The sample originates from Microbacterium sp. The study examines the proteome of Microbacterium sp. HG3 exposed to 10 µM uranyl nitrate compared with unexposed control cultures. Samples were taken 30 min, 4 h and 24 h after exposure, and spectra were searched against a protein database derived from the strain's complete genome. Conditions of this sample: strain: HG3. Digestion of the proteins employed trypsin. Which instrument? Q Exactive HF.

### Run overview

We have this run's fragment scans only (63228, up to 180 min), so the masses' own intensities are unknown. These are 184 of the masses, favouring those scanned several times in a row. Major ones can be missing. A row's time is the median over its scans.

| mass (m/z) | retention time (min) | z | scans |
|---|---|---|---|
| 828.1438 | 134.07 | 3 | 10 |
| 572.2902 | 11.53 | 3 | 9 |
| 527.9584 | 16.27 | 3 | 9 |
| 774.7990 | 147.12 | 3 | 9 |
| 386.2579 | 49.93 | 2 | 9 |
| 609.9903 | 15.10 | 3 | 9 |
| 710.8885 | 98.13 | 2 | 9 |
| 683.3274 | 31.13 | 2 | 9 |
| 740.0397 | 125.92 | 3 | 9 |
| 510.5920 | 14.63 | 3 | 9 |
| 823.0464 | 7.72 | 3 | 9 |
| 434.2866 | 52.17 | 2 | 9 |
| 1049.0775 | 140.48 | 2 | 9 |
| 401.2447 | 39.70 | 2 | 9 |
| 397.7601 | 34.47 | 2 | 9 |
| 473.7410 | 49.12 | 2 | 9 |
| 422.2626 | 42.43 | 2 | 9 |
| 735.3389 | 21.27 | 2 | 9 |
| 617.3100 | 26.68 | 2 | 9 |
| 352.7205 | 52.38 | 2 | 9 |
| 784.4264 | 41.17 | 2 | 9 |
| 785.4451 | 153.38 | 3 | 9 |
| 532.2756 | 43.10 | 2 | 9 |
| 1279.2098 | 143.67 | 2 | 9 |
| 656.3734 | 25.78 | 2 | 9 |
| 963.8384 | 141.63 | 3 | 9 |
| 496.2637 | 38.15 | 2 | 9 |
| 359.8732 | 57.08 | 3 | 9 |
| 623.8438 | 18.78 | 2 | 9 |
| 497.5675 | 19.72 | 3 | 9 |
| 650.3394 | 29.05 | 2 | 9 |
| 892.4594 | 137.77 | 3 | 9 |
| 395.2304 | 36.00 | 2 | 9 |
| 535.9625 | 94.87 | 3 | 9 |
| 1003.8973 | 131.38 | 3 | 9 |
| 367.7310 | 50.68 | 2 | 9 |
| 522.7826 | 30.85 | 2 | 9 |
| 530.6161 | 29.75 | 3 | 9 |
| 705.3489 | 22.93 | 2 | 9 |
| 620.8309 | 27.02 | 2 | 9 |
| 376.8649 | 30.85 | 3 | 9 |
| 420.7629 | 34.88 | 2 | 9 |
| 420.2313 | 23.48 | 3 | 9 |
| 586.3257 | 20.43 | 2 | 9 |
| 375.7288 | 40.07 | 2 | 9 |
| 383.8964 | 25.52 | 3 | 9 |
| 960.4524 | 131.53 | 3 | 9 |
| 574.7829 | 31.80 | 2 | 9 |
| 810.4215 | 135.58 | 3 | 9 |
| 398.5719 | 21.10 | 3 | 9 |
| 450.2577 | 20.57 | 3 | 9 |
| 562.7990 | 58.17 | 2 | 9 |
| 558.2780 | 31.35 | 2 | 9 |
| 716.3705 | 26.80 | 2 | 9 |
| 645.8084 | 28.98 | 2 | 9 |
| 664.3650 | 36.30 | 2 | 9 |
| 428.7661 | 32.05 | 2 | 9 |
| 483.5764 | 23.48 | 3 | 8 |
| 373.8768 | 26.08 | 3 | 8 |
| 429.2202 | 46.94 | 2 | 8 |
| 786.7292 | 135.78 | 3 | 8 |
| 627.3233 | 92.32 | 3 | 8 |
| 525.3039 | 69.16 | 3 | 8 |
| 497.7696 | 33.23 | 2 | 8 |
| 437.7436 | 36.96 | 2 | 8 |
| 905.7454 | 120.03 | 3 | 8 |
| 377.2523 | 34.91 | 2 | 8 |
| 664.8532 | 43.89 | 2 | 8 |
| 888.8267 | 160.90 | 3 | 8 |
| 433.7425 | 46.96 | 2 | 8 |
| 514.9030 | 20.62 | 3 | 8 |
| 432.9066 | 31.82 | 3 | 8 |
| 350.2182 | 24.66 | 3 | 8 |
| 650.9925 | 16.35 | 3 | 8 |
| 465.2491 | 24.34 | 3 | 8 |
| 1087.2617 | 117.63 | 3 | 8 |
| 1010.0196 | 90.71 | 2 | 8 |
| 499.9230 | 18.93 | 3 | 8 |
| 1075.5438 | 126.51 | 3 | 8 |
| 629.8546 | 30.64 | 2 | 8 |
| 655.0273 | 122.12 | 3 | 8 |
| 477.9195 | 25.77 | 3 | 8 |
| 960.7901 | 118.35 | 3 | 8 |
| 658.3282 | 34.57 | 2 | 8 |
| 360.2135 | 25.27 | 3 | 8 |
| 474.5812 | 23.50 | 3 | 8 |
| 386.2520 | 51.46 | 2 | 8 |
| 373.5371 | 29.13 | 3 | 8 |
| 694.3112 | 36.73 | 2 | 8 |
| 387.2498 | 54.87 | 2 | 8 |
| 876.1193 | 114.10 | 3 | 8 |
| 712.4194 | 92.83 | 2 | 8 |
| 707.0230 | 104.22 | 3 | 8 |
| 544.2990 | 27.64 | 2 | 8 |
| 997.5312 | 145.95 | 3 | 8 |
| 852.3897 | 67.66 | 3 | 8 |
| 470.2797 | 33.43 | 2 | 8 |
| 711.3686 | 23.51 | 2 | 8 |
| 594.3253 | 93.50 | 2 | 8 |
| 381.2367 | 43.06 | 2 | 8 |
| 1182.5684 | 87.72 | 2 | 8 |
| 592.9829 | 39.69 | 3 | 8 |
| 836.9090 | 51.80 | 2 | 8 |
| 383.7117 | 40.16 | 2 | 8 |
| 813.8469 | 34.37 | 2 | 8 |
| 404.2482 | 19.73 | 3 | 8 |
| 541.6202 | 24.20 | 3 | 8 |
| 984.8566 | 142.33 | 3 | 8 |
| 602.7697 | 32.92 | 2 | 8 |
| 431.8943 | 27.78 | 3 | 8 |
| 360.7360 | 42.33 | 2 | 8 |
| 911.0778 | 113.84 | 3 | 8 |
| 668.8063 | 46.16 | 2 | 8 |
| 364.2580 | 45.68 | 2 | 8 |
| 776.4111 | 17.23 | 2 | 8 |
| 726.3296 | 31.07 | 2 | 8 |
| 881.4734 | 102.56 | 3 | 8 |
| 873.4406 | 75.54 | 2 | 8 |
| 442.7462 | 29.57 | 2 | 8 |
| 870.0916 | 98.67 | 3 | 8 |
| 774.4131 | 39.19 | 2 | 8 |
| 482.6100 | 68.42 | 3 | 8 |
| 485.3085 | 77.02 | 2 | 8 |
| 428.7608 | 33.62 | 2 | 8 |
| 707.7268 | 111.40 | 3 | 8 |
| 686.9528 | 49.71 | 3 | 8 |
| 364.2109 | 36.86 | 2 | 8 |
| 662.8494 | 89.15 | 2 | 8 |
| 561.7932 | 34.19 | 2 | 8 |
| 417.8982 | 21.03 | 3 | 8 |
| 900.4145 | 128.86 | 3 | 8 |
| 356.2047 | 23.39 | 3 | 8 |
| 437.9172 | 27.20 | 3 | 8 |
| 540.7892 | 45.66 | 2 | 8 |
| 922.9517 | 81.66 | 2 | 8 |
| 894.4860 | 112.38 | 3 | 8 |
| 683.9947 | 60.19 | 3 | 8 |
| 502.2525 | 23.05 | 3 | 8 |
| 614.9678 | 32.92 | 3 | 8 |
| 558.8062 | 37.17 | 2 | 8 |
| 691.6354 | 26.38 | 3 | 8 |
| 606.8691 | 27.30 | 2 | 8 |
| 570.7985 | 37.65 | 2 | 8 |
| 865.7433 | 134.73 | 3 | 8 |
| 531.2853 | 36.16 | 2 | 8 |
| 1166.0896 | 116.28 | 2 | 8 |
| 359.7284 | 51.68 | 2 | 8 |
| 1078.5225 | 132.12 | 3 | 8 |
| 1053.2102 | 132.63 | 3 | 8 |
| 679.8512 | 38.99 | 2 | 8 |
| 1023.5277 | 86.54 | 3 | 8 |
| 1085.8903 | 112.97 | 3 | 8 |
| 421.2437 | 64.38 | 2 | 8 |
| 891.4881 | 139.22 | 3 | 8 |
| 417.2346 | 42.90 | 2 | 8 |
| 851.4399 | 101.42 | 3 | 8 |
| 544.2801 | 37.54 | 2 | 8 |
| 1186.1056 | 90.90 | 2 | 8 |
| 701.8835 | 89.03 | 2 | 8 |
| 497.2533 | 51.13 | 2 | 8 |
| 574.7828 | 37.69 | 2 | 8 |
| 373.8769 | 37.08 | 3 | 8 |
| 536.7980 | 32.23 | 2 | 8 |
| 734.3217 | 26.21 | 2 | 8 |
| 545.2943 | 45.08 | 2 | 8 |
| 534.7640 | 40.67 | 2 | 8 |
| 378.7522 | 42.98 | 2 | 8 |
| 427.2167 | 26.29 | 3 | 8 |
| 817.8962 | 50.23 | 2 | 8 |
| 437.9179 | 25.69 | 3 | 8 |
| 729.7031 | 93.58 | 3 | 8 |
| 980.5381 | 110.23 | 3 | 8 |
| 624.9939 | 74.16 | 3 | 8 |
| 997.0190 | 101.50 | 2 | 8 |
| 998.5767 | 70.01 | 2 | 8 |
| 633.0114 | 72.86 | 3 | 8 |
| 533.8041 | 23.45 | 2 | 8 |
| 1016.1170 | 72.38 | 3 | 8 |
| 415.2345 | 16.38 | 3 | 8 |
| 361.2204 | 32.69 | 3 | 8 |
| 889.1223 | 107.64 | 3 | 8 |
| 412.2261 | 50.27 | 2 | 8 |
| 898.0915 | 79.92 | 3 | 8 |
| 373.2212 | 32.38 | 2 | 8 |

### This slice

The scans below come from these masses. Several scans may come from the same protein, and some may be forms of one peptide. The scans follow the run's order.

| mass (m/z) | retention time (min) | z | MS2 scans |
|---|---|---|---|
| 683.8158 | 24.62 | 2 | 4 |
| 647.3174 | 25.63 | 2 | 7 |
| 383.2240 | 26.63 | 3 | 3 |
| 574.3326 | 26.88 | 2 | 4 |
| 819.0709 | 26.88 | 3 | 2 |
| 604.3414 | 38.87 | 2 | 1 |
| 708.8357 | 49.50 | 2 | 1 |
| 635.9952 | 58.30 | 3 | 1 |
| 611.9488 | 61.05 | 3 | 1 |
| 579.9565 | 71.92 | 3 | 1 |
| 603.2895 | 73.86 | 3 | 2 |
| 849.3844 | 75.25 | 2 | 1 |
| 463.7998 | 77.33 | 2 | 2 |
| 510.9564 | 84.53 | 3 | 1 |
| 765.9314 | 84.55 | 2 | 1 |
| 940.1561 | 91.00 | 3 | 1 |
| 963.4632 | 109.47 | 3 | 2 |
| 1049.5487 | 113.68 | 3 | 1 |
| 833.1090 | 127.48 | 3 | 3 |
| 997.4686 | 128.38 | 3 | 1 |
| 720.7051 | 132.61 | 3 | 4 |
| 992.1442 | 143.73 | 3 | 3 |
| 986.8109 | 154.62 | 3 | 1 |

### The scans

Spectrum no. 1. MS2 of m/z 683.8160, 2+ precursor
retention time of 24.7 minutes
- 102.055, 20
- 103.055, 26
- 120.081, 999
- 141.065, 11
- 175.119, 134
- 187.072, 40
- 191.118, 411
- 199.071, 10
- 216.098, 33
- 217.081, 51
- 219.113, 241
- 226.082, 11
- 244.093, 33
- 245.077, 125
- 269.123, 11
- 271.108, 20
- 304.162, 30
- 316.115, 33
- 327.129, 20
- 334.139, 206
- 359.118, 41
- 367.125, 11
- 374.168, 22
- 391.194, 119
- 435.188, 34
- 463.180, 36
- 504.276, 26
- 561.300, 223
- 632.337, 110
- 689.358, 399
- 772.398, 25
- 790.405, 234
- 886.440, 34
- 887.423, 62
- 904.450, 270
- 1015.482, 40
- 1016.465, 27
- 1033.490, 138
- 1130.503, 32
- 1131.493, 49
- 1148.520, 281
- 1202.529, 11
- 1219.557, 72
Candidate peptides:
  FADENTGAGLSER: confident, 99%
Annotation:
102.055	immonium E
120.081	immonium F
175.119	y1
187.072	internal AD
191.118	a2
199.071	internal SE-H2O
216.098	internal NT
217.081	internal SE
219.113	b2
226.082	internal EN-H2O
244.093	internal EN
245.077	internal DE
304.162	y2
316.115	internal ADE
334.139	b3
359.118	internal DEN
374.168	y3-NH3
391.194	y3
435.188	a4
463.180	b4
504.276	y4
561.300	y5
632.337	y6
689.358	y7
772.398	y8-H2O
790.405	y8
886.440	y9-H2O
887.423	y9-NH3
904.450	y9
1015.482	y10-H2O
1016.465	y10-NH3
1033.490	y10
1130.503	y11-H2O
1131.493	y11-NH3
1148.520	y11
1202.529	y12-NH3
1219.557	y12

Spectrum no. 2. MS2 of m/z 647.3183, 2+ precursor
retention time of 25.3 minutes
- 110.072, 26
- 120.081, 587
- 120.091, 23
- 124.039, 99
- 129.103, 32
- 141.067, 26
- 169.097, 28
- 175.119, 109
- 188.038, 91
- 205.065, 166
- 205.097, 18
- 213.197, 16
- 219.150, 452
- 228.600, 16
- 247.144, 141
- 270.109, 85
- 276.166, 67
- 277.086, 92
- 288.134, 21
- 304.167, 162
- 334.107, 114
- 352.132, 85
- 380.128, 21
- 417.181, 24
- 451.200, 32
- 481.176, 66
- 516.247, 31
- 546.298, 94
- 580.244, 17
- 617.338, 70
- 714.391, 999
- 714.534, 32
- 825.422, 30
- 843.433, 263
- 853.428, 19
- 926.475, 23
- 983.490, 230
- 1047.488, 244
Candidate peptides:
  VFGM(ox)EPAGNVTR: confident, 99%
Protein: UMP kinase (pyrH, A0ACD4B1L8, Microbacterium maritypicum)
Annotation:
120.081	immonium F
169.097	internal PA
175.119	y1
205.065	internal GM(ox)
205.097	internal FG
219.150	a2
247.144	b2
276.166	y2
277.086	internal M(ox)E
304.167	b3
334.107	internal GM(ox)E
352.132	internal FGM(ox)
451.200	b4
481.176	internal FGM(ox)E
516.247	b5-CH4SO
546.298	y5
580.244	b5
617.338	y6
714.391	y7
825.422	y8-H2O
843.433	y8
926.475	y9-CH4SO
983.490	y10-CH4SO
1047.488	y10

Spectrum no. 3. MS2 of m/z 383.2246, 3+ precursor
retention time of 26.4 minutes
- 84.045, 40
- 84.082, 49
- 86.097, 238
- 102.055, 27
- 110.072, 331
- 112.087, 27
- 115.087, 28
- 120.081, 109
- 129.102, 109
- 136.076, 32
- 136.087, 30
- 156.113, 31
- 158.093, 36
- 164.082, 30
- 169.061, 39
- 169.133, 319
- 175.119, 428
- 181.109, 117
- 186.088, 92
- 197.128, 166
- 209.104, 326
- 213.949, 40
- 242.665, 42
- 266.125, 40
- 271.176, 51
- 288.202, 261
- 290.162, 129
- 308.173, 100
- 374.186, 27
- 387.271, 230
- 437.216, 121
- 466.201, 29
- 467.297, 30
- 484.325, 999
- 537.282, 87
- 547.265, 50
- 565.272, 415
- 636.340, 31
Candidate peptides:
  HAVEAGVPVLR: confident, 99%
Annotation:
84.045	immonium E-H2O
86.097	immonium L/I
102.055	immonium E
110.072	immonium H
112.087	immonium R-NH3
158.093	y1-NH3
169.133	internal VP-CO
175.119	y1
181.109	a2
197.128	internal VP
209.104	b2
242.665	y4++
271.176	y2-NH3
288.202	y2
290.162	b3-H2O
308.173	b3
387.271	y3
437.216	b4
467.297	y4-NH3
484.325	y4
537.282	a6
547.265	b6-H2O
565.272	b6

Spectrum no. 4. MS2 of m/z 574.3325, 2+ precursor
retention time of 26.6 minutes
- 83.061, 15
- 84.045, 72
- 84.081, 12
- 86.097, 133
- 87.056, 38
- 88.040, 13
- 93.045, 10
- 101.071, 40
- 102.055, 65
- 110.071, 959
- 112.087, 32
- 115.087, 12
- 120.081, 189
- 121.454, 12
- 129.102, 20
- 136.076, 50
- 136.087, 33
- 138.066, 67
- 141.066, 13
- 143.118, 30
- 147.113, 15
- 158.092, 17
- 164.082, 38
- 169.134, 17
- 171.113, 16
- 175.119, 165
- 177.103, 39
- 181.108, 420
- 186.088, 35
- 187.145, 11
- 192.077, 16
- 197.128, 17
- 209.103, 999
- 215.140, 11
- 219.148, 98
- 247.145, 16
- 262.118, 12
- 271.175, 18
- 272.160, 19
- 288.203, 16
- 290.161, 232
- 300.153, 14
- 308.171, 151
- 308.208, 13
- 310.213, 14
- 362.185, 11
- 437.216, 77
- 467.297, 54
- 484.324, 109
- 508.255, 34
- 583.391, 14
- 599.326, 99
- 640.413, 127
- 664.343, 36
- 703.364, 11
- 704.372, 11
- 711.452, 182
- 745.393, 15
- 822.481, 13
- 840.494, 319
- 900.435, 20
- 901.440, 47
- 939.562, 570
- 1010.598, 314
Same neutral mass as scan 3, in a different charge state and at about the same time. Recurring here: scan 3's b2, b3, b4, y1, y2 and y4.
Candidate peptides:
  HAVEAGVPVLR: confident, 99%
Annotation:
84.045	immonium E-H2O
86.097	immonium L/I
102.055	immonium E
110.071	immonium H
112.087	immonium R-NH3
143.118	internal AV-CO
158.092	y1-NH3
169.134	internal VP-CO
171.113	internal AV
175.119	y1
181.108	a2
197.128	internal VP
209.103	b2
271.175	y2-NH3
288.203	y2
290.161	b3-H2O
300.153	internal AVE
308.171	b3
310.213	internal PVL
437.216	b4
467.297	y4-NH3
484.324	y4
508.255	b5
583.391	y5
640.413	y6
664.343	b7
711.452	y7
822.481	y8-H2O
840.494	y8
939.562	y9
1010.598	y10

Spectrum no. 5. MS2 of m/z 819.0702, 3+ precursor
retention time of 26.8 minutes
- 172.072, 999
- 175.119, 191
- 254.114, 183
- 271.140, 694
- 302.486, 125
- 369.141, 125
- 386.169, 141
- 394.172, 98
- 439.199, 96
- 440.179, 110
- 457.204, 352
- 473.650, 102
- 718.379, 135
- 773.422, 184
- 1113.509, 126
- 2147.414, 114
Candidate peptides:
  NGVDAIYTADPNKHADAERIER: fairly confident, 90%
Protein: UMP kinase (pyrH, A0ACD4B1L8, Microbacterium maritypicum)
Annotation:
172.072	b2
175.119	y1
254.114	b3-NH3
271.140	b3
369.141	b4-NH3
386.169	b4
440.179	b5-NH3
457.204	b5
718.379	y12++
773.422	y6

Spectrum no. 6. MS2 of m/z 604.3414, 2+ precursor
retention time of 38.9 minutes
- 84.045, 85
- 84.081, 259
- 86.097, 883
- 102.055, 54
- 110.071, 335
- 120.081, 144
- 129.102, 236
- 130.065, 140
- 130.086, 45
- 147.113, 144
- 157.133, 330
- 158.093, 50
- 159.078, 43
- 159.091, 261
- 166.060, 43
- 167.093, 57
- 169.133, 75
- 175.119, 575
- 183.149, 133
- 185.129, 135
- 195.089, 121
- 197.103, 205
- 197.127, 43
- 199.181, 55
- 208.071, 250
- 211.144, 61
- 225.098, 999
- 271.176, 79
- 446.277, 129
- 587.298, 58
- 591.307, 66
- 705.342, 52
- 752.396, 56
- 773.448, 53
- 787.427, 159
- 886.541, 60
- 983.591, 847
Candidate peptides:
  SHPLLVDSLAR: confident, 99%
Protein: ATP-dependent DNA helicase RecQ (PWF71_05060, A0AAJ5VD18, Microbacterium maritypicum)
Annotation:
86.097	immonium L/I
110.071	immonium H
157.133	internal LA-CO
158.093	y1-NH3
175.119	y1
183.149	internal PL-CO
185.129	internal LA
197.103	a2
211.144	internal PL
225.098	b2
446.277	y4
773.448	y7
886.541	y8
983.591	y9

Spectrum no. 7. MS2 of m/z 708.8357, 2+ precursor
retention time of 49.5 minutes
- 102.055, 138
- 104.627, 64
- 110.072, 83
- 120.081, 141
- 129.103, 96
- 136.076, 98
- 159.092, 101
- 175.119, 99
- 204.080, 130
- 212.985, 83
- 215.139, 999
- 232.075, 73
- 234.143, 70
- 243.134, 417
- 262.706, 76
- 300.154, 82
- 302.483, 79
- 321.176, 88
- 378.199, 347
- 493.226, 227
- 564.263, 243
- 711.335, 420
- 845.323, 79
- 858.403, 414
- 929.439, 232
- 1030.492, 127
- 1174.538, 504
Candidate peptides:
  LEGSTAFFADGSSK: confident, 99%
Annotation:
102.055	immonium E
120.081	immonium F
129.103	y1-H2O
215.139	a2
234.143	y2
243.134	b2
300.154	b3
321.176	y3
378.199	y4
493.226	y5
564.263	y6
711.335	y7
858.403	y8
929.439	y9
1030.492	y10
1174.538	y12

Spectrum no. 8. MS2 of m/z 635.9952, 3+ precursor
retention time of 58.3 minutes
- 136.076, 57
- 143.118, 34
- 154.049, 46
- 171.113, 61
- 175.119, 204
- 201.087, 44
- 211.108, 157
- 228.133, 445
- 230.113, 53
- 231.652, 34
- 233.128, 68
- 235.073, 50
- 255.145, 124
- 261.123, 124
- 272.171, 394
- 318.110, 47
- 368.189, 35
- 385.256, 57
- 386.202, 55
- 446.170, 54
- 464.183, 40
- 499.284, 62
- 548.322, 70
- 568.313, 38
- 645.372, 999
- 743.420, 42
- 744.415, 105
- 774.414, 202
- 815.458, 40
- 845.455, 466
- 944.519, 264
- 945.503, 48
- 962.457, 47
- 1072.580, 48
Candidate peptides:
  VQSAISM(ox)TQVAEPYIPR: confident, 99%
Protein: UMP kinase (pyrH, A0ACD4B1L8, Microbacterium maritypicum)
Annotation:
136.076	immonium Y
143.118	internal VA-CO
171.113	internal VA
175.119	y1
201.087	internal AE
211.108	b2-NH3
228.133	b2
230.113	internal TQ
233.128	internal PY-CO
235.073	internal SM(ox)
255.145	y2-NH3
261.123	internal PY
272.171	y2
368.189	b4-H2O
385.256	y3
386.202	b4
464.183	internal SM(ox)TQ
499.284	b5
548.322	y4
568.313	b6-H2O
645.372	y5
774.414	y6
845.455	y7
944.519	y8
962.457	b9
1072.580	y9

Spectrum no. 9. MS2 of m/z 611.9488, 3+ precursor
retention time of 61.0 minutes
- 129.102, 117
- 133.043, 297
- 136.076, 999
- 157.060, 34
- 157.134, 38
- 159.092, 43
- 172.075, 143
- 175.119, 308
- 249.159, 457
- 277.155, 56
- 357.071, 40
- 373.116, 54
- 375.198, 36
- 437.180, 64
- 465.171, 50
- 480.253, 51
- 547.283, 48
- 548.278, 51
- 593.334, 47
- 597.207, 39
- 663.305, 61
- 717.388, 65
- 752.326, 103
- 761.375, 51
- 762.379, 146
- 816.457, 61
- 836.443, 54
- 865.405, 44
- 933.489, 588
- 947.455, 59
Candidate peptides:
  YLC(cam)PDDHPGWLAAYR: confident, 99%
Annotation:
133.043	immonium C(cam)
136.076	immonium Y
159.092	immonium W
175.119	y1
249.159	a2
277.155	b2
373.116	internal C(cam)PD
437.180	b3
465.171	internal PDDH
480.253	y4
593.334	y5
762.379	y6-NH3
836.443	y7
933.489	y8

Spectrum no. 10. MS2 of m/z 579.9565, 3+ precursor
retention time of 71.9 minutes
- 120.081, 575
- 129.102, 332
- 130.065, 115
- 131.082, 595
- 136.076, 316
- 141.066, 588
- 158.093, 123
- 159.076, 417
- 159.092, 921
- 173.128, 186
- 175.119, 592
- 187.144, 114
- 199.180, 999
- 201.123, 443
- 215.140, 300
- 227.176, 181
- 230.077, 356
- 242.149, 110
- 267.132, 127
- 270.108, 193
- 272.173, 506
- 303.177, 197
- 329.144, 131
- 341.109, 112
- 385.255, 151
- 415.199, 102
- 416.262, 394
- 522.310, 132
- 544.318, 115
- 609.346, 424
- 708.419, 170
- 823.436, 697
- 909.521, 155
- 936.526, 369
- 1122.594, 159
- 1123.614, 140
Candidate peptides: none found

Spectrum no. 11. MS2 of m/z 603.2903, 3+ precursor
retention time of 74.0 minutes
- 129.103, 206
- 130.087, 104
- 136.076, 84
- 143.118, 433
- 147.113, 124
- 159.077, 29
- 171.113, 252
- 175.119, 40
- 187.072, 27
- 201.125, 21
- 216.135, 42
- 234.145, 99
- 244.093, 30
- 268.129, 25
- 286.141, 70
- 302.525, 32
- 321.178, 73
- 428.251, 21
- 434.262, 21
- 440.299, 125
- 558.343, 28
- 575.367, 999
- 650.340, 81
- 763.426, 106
Candidate peptides: unknown

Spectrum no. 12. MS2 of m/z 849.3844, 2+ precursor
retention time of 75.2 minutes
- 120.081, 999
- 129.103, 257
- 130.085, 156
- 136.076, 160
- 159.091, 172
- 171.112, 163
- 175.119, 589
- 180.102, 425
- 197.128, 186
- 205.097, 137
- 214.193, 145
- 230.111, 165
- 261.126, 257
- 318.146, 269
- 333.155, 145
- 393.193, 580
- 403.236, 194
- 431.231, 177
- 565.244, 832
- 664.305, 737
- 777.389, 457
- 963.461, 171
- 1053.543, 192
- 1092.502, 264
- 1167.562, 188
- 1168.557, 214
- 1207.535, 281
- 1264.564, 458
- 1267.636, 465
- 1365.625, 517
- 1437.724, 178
Candidate peptides:
  FGQTGDEWLVGDSMR: confident, 99%
Annotation:
120.081	immonium F
159.091	immonium W
175.119	y1
205.097	b2
230.111	internal QT
333.155	b3
393.193	y3
565.244	y5
664.305	y6
777.389	y7
963.461	y8
1092.502	y9
1207.535	y10
1264.564	y11
1365.625	y12

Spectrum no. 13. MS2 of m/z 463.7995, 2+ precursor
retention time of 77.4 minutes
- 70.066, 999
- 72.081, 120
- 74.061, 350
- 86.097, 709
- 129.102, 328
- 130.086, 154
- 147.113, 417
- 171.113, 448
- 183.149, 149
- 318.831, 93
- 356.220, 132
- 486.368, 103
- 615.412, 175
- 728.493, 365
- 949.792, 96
Candidate peptides:
  TPLELLLK: confident, 99%
Protein: ATP-dependent DNA helicase RecQ (PWF71_05060, A0AAJ5VD18, Microbacterium maritypicum)
Annotation:
70.066	immonium P
74.061	a1
86.097	immonium L/I
129.102	y1-H2O
130.086	y1-NH3
147.113	y1
171.113	a2
356.220	internal LEL
486.368	y4
615.412	y5
728.493	y6

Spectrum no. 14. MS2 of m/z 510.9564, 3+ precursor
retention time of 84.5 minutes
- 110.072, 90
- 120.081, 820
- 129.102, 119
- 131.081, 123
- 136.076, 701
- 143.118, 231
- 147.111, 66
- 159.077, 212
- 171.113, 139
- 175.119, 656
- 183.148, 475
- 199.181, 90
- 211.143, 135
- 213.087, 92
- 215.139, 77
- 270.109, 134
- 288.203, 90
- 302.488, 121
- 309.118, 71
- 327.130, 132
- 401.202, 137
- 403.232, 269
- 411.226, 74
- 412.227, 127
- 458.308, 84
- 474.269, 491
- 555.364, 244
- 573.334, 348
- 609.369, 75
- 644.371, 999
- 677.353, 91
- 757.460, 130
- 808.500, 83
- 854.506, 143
Candidate peptides:
  ASELIYPIAVAVER: confident, 99%
Protein: NAD(P)H-quinone dehydrogenase (F6W70_15255, A0AAD3ZYS6, Microbacterium maritypicum)
Annotation:
131.081	a2
136.076	immonium Y
143.118	internal AV-CO
159.077	b2
171.113	internal AV
175.119	y1
183.148	internal PI-CO
211.143	internal PI
270.109	b3-H2O
401.202	b4
403.232	y3
474.269	y4
573.334	y5
644.371	y6
677.353	b6
757.460	y7
854.506	y8

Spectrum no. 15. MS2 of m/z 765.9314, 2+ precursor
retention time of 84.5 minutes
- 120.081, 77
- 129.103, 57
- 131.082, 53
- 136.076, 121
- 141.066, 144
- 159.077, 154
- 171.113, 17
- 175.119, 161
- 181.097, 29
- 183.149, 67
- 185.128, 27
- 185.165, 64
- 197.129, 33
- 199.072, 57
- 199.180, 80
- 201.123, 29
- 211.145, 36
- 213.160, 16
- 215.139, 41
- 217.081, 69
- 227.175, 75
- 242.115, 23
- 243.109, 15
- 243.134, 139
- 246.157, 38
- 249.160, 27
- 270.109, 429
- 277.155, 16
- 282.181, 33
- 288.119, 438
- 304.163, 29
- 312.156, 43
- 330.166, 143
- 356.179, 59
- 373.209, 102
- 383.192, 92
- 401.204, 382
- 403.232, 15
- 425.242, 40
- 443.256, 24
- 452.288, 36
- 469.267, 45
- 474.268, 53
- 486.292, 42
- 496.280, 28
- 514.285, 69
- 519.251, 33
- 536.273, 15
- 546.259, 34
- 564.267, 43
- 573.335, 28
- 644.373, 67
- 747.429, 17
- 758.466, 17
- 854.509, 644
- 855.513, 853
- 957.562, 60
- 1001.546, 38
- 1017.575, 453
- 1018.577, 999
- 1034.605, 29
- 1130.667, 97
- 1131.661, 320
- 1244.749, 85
The same neutral mass as scan 14, in a different charge state and at about the same time. Shared peaks include that scan's b2, b4, y1, y3, y4, y5, y6 and y8.
Candidate peptides:
  ASELIYPIAVAVER: confident, 99%
Protein: NAD(P)H-quinone dehydrogenase (F6W70_15255, A0AAD3ZYS6, Microbacterium maritypicum)
Annotation:
131.082	a2
136.076	immonium Y
141.066	b2-H2O
159.077	b2
171.113	internal AV
175.119	y1
183.149	internal PI-CO
185.128	internal IA
199.072	internal SE-H2O
199.180	internal LI-CO
211.145	internal PI
215.139	internal EL-CO
217.081	internal SE
227.175	internal LI
243.134	internal EL
249.160	internal IY-CO
270.109	b3-H2O
277.155	internal IY
282.181	internal PIA
288.119	b3
304.163	y2
312.156	internal SEL-H2O
330.166	internal SEL
373.209	a4
383.192	b4-H2O
401.204	b4
403.232	y3
452.288	internal PIAVA
474.268	y4
486.292	a5
496.280	b5-H2O
514.285	b5
573.335	y5
644.373	y6
854.509	y8
1017.575	y9
1130.667	y10

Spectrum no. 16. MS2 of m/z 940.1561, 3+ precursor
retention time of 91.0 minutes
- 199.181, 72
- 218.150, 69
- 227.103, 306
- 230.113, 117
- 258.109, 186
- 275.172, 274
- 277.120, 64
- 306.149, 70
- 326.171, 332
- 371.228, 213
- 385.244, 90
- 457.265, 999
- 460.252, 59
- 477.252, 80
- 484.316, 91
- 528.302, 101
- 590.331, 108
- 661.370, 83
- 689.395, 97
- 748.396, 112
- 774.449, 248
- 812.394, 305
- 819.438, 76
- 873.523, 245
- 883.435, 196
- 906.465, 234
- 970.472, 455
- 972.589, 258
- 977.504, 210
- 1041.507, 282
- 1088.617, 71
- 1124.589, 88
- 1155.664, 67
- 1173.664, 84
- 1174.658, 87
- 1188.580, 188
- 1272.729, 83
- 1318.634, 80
Candidate peptides:
  ALPEHLIVVGSGVTGAEFASAYM(ox)NLGAK: fairly confident, 90%
Protein: NAD(P)H-quinone dehydrogenase (F6W70_15255, A0AAD3ZYS6, Microbacterium maritypicum)
Annotation:
218.150	y2
227.103	internal PE
230.113	internal TGA
258.109	internal GAE
275.172	y3
277.120	internal EF
371.228	y4-NH3
590.331	internal PEHLI
661.370	b6
689.395	internal PEHLIV
748.396	y7-CH4SO
774.449	b7
812.394	y7
819.438	y8-CH4SO
873.523	b8
883.435	y8
906.465	y9-CH4SO
970.472	y9
972.589	b9
977.504	y10-CH4SO
1041.507	y10
1155.664	b12-H2O
1173.664	b12
1174.658	b12 isotope
1188.580	y11
1272.729	b13

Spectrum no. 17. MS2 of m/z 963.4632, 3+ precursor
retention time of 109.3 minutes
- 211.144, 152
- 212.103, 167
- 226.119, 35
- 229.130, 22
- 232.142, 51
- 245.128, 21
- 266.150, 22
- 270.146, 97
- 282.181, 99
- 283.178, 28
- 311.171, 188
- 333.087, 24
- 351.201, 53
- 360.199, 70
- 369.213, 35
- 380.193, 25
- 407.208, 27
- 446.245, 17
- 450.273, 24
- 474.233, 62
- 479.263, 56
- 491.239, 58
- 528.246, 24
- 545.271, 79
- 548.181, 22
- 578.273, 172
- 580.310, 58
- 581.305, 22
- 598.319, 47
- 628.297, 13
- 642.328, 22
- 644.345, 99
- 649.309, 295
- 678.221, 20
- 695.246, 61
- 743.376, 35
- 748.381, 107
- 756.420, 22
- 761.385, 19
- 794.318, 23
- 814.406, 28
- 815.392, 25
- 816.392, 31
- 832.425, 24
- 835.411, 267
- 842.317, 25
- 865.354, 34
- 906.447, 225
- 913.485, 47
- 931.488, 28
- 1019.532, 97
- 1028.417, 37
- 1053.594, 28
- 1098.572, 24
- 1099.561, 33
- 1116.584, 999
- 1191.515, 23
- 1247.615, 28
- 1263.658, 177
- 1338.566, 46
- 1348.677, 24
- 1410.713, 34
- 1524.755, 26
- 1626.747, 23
Candidate peptides:
  TSVPNVYAVGDC(cam)TNFFPLASVASMQGR: confident, 99%
Protein: NAD(P)H-quinone dehydrogenase (F6W70_15255, A0AAD3ZYS6, Microbacterium maritypicum)
Annotation:
211.144	internal PL
212.103	internal PN
232.142	y2
245.128	internal FP
270.146	b3-H2O
282.181	internal PLA
311.171	internal VPN
333.087	internal GDC(cam)
360.199	y3
369.213	internal PLAS
474.233	internal PNVY
491.239	y4
545.271	internal PNVYA
578.273	y5
580.310	b6-H2O
598.319	b6
644.345	internal PNVYAV
649.309	y6
743.376	b7-H2O
748.381	y7
761.385	b7
814.406	b8-H2O
815.392	b8-NH3
832.425	b8
835.411	y8
906.447	y9
913.485	b9-H2O
931.488	b9
1019.532	y10
1098.572	y11-H2O
1099.561	y11-NH3
1116.584	y11
1263.658	y12
1410.713	y13
1524.755	y14

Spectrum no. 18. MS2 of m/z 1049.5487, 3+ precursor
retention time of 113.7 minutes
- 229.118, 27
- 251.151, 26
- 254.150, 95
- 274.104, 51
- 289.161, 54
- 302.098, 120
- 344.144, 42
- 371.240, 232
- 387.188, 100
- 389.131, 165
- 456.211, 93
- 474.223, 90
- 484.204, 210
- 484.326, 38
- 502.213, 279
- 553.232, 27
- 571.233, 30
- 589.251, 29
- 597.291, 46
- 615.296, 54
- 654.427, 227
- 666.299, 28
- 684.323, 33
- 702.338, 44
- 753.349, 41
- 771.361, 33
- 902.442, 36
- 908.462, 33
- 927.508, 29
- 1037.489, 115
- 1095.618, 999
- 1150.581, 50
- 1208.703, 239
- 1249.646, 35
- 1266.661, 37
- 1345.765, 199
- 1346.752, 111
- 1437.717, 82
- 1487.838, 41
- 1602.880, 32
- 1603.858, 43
Candidate peptides:
  ISADDLSTVLEATEVDAAHLPATGDAVIPVR: fairly confident, 90%
Annotation:
229.118	internal DL
251.151	internal HL
254.150	b3-H2O
274.104	internal SAD
302.098	internal ADD
344.144	internal DDL
371.240	y3
387.188	b4
389.131	internal SADD
474.223	a5
484.204	b5-H2O
484.326	y4
502.213	b5
597.291	b6-H2O
615.296	b6
654.427	y6
684.323	b7-H2O
702.338	b7
902.442	b9
927.508	y9
1095.618	y11
1208.703	y12
1266.661	y25++
1345.765	y13
1487.838	y15
1602.880	y16

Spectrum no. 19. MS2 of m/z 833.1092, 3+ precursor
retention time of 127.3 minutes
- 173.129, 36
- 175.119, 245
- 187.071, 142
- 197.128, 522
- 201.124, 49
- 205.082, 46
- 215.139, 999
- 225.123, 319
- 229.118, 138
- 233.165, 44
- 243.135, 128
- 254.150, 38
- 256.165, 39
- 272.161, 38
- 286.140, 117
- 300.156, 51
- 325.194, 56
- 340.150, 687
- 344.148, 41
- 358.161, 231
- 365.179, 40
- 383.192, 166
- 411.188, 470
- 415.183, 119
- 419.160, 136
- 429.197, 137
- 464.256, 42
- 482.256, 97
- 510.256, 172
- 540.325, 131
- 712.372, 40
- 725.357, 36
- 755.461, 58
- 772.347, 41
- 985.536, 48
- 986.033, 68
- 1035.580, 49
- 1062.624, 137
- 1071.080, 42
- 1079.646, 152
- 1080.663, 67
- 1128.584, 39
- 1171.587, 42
Candidate peptides:
  EIDAVEDLLAYADPARPLAWLR: fairly confident, 90%
Annotation:
175.119	y1
187.071	internal DA
201.124	internal ID-CO
215.139	a2
225.123	b2-H2O
229.118	internal ID
243.135	b2
286.140	internal DAV
300.156	internal IDA
340.150	b3-H2O
344.148	internal VED
358.161	b3
411.188	b4-H2O
415.183	internal DAVE
429.197	b4
510.256	b5-H2O
540.325	y9++
755.461	y6
772.347	b7
985.536	y17++
986.033	y17++ isotope
1062.624	y9-NH3
1079.646	y9

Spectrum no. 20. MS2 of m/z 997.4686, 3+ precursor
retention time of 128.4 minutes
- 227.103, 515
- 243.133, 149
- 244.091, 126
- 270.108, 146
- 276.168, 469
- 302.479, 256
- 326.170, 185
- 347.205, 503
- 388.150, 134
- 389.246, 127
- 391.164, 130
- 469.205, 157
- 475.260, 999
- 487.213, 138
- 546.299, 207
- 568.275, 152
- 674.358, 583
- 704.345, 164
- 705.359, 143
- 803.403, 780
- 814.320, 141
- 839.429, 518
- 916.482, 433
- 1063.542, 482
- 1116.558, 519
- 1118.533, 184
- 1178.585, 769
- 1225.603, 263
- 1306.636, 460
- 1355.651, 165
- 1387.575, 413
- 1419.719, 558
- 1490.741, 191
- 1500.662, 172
Candidate peptides:
  ADYM(ox)GM(ox)LGTVMNALALQDFLEQAGAATR: tentative, 60%
  ADYM(ox)GMLGTVM(ox)NALALQDFLEQAGAATR: doubtful, 15%
  ADYMGM(ox)LGTVM(ox)NALALQDFLEQAGAATR: doubtful, 10%
Protein: UMP kinase (pyrH, A0ACD4B1L8, Microbacterium maritypicum)
Annotation, taking the likeliest candidate:
243.133	internal LE
244.091	internal QD
276.168	y2
347.205	y3
391.164	internal QDF
475.260	y5
546.299	y6
674.358	y7
803.403	y8
814.320	b7
916.482	y9
1063.542	y10
1178.585	y11
1306.636	y12
1387.575	b13
1419.719	y13
1490.741	y14
1500.662	b14

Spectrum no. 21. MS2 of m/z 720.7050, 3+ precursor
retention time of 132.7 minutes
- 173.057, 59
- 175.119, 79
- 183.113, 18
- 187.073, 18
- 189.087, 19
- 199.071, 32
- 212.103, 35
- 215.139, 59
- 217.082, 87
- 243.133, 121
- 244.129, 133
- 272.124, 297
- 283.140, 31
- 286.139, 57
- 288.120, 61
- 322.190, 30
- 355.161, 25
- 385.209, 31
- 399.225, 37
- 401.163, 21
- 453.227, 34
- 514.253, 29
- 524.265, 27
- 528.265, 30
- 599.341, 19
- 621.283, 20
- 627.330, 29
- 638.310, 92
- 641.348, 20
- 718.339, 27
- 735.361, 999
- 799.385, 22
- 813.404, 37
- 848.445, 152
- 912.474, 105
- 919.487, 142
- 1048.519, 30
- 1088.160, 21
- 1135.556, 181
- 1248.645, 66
Candidate peptides:
  DGVIEIEGVISEALPNAMFR: confident, 99%
Protein: Translation initiation factor IF-1 (infA, A0ACD4B4R9, Microbacterium maritypicum)
Annotation:
173.057	b2
175.119	y1
187.073	internal EG
189.087	internal SE-CO
199.071	internal SE-H2O
212.103	internal PN
215.139	internal IE-CO
217.082	internal SE
243.133	internal IE
244.129	a3
272.124	b3
283.140	internal PNA
286.139	internal EGV
288.120	internal SEA
322.190	y2
385.209	b4
399.225	internal GVIE
453.227	y3
514.253	b5
524.265	y4
599.341	a6
621.283	y5-NH3
627.330	b6
638.310	y5
718.339	y6-NH3
735.361	y6
813.404	b8
848.445	y7
912.474	b9
919.487	y8
1048.519	y9
1135.556	y10
1248.645	y11

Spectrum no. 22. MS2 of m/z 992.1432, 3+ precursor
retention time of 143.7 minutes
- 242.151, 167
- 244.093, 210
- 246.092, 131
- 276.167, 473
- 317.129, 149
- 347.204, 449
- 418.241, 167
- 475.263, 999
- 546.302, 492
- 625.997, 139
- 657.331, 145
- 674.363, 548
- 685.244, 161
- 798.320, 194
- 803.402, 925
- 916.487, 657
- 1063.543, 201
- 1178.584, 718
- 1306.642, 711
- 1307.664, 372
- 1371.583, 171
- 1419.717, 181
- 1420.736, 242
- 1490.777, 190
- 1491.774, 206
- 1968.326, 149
Candidate peptides:
  ADYM(ox)GMLGTVMNALALQDFLEQAGAATR: tentative, 60%
  ADYMGM(ox)LGTVMNALALQDFLEQAGAATR: doubtful, 35%
Protein: UMP kinase (pyrH, A0ACD4B1L8, Microbacterium maritypicum)
Annotation, taking the likeliest candidate:
242.151	internal LQ
244.093	internal QD
246.092	internal MN
276.167	y2
317.129	internal MNA
347.204	y3
418.241	y4
475.263	y5
546.302	y6
657.331	y7-NH3
674.363	y7
685.244	b6
798.320	b7
803.402	y8
916.487	y9
1063.543	y10
1178.584	y11
1306.642	y12
1371.583	b13
1419.717	y13
1490.777	y14
1491.774	y14 isotope

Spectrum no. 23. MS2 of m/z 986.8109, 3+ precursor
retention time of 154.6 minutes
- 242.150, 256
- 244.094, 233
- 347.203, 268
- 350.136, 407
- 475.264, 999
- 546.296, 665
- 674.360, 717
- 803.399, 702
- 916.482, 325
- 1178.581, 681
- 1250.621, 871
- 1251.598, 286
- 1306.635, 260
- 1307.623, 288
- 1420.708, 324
Candidate peptides:
  ADYMGMLGTVMNALALQDFLEQAGAATR: fairly confident, 90%
Protein: UMP kinase (pyrH, A0ACD4B1L8, Microbacterium maritypicum)
Annotation:
242.150	internal LQ
244.094	internal QD
347.203	y3
350.136	b3
475.264	y5
546.296	y6
674.360	y7
803.399	y8
916.482	y9
1178.581	y11
1306.635	y12

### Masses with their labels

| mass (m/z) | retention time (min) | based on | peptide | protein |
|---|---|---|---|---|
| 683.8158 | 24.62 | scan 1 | FADENTGAGLSER | - |
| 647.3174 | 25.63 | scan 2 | VFGM(ox)EPAGNVTR | pyrH |
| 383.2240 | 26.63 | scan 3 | HAVEAGVPVLR | - |
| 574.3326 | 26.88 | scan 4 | HAVEAGVPVLR | - |
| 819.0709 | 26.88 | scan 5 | NGVDAIYTADPNKHADAERIER | pyrH |
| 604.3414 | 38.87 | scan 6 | SHPLLVDSLAR | ATP-dependent DNA helicase RecQ (A0AAJ5VD18) |
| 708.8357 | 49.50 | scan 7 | LEGSTAFFADGSSK | - |
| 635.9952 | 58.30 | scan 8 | VQSAISM(ox)TQVAEPYIPR | pyrH |
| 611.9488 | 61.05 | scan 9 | YLC(cam)PDDHPGWLAAYR | - |
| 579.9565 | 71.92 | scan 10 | unknown | - |
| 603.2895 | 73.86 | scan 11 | unknown | - |
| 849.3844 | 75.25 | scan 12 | FGQTGDEWLVGDSMR | - |
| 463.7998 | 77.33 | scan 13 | TPLELLLK | ATP-dependent DNA helicase RecQ (A0AAJ5VD18) |
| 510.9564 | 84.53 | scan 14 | ASELIYPIAVAVER | NAD(P)H-quinone dehydrogenase (A0AAD3ZYS6) |
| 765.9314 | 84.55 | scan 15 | ASELIYPIAVAVER | NAD(P)H-quinone dehydrogenase (A0AAD3ZYS6) |
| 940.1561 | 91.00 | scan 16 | ALPEHLIVVGSGVTGAEFASAYM(ox)NLGAK | NAD(P)H-quinone dehydrogenase (A0AAD3ZYS6) |
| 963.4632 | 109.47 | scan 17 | TSVPNVYAVGDC(cam)TNFFPLASVASMQGR | NAD(P)H-quinone dehydrogenase (A0AAD3ZYS6) |
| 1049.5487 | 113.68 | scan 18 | ISADDLSTVLEATEVDAAHLPATGDAVIPVR | - |
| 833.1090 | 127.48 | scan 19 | EIDAVEDLLAYADPARPLAWLR | - |
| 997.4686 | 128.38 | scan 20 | ADYM(ox)GM(ox)LGTVMNALALQDFLEQAGAATR (site uncertain) | pyrH |
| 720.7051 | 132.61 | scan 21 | DGVIEIEGVISEALPNAMFR | infA |
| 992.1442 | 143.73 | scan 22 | ADYM(ox)GMLGTVMNALALQDFLEQAGAATR (site uncertain) | pyrH |
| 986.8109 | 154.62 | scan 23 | ADYMGMLGTVMNALALQDFLEQAGAATR | pyrH |

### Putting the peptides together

- Scans 2, 5, 8, 20, 22 and 23: 4 peptides of UMP kinase (pyrH, A0ACD4B1L8, Microbacterium maritypicum). These scans cover residues 72-116, 162-183 and 214-225 of its 238 residues.
- Scans 6 and 13: 2 peptides of ATP-dependent DNA helicase RecQ (PWF71_05060, A0AAJ5VD18, Microbacterium maritypicum). These scans cover residues 413-420 and 612-622 of its 711 residues.
- Scans 14, 15, 16 and 17: 3 peptides of NAD(P)H-quinone dehydrogenase (F6W70_15255, A0AAD3ZYS6, Microbacterium maritypicum). These scans cover residues 192-219, 319-345 and 435-448 of its 482 residues.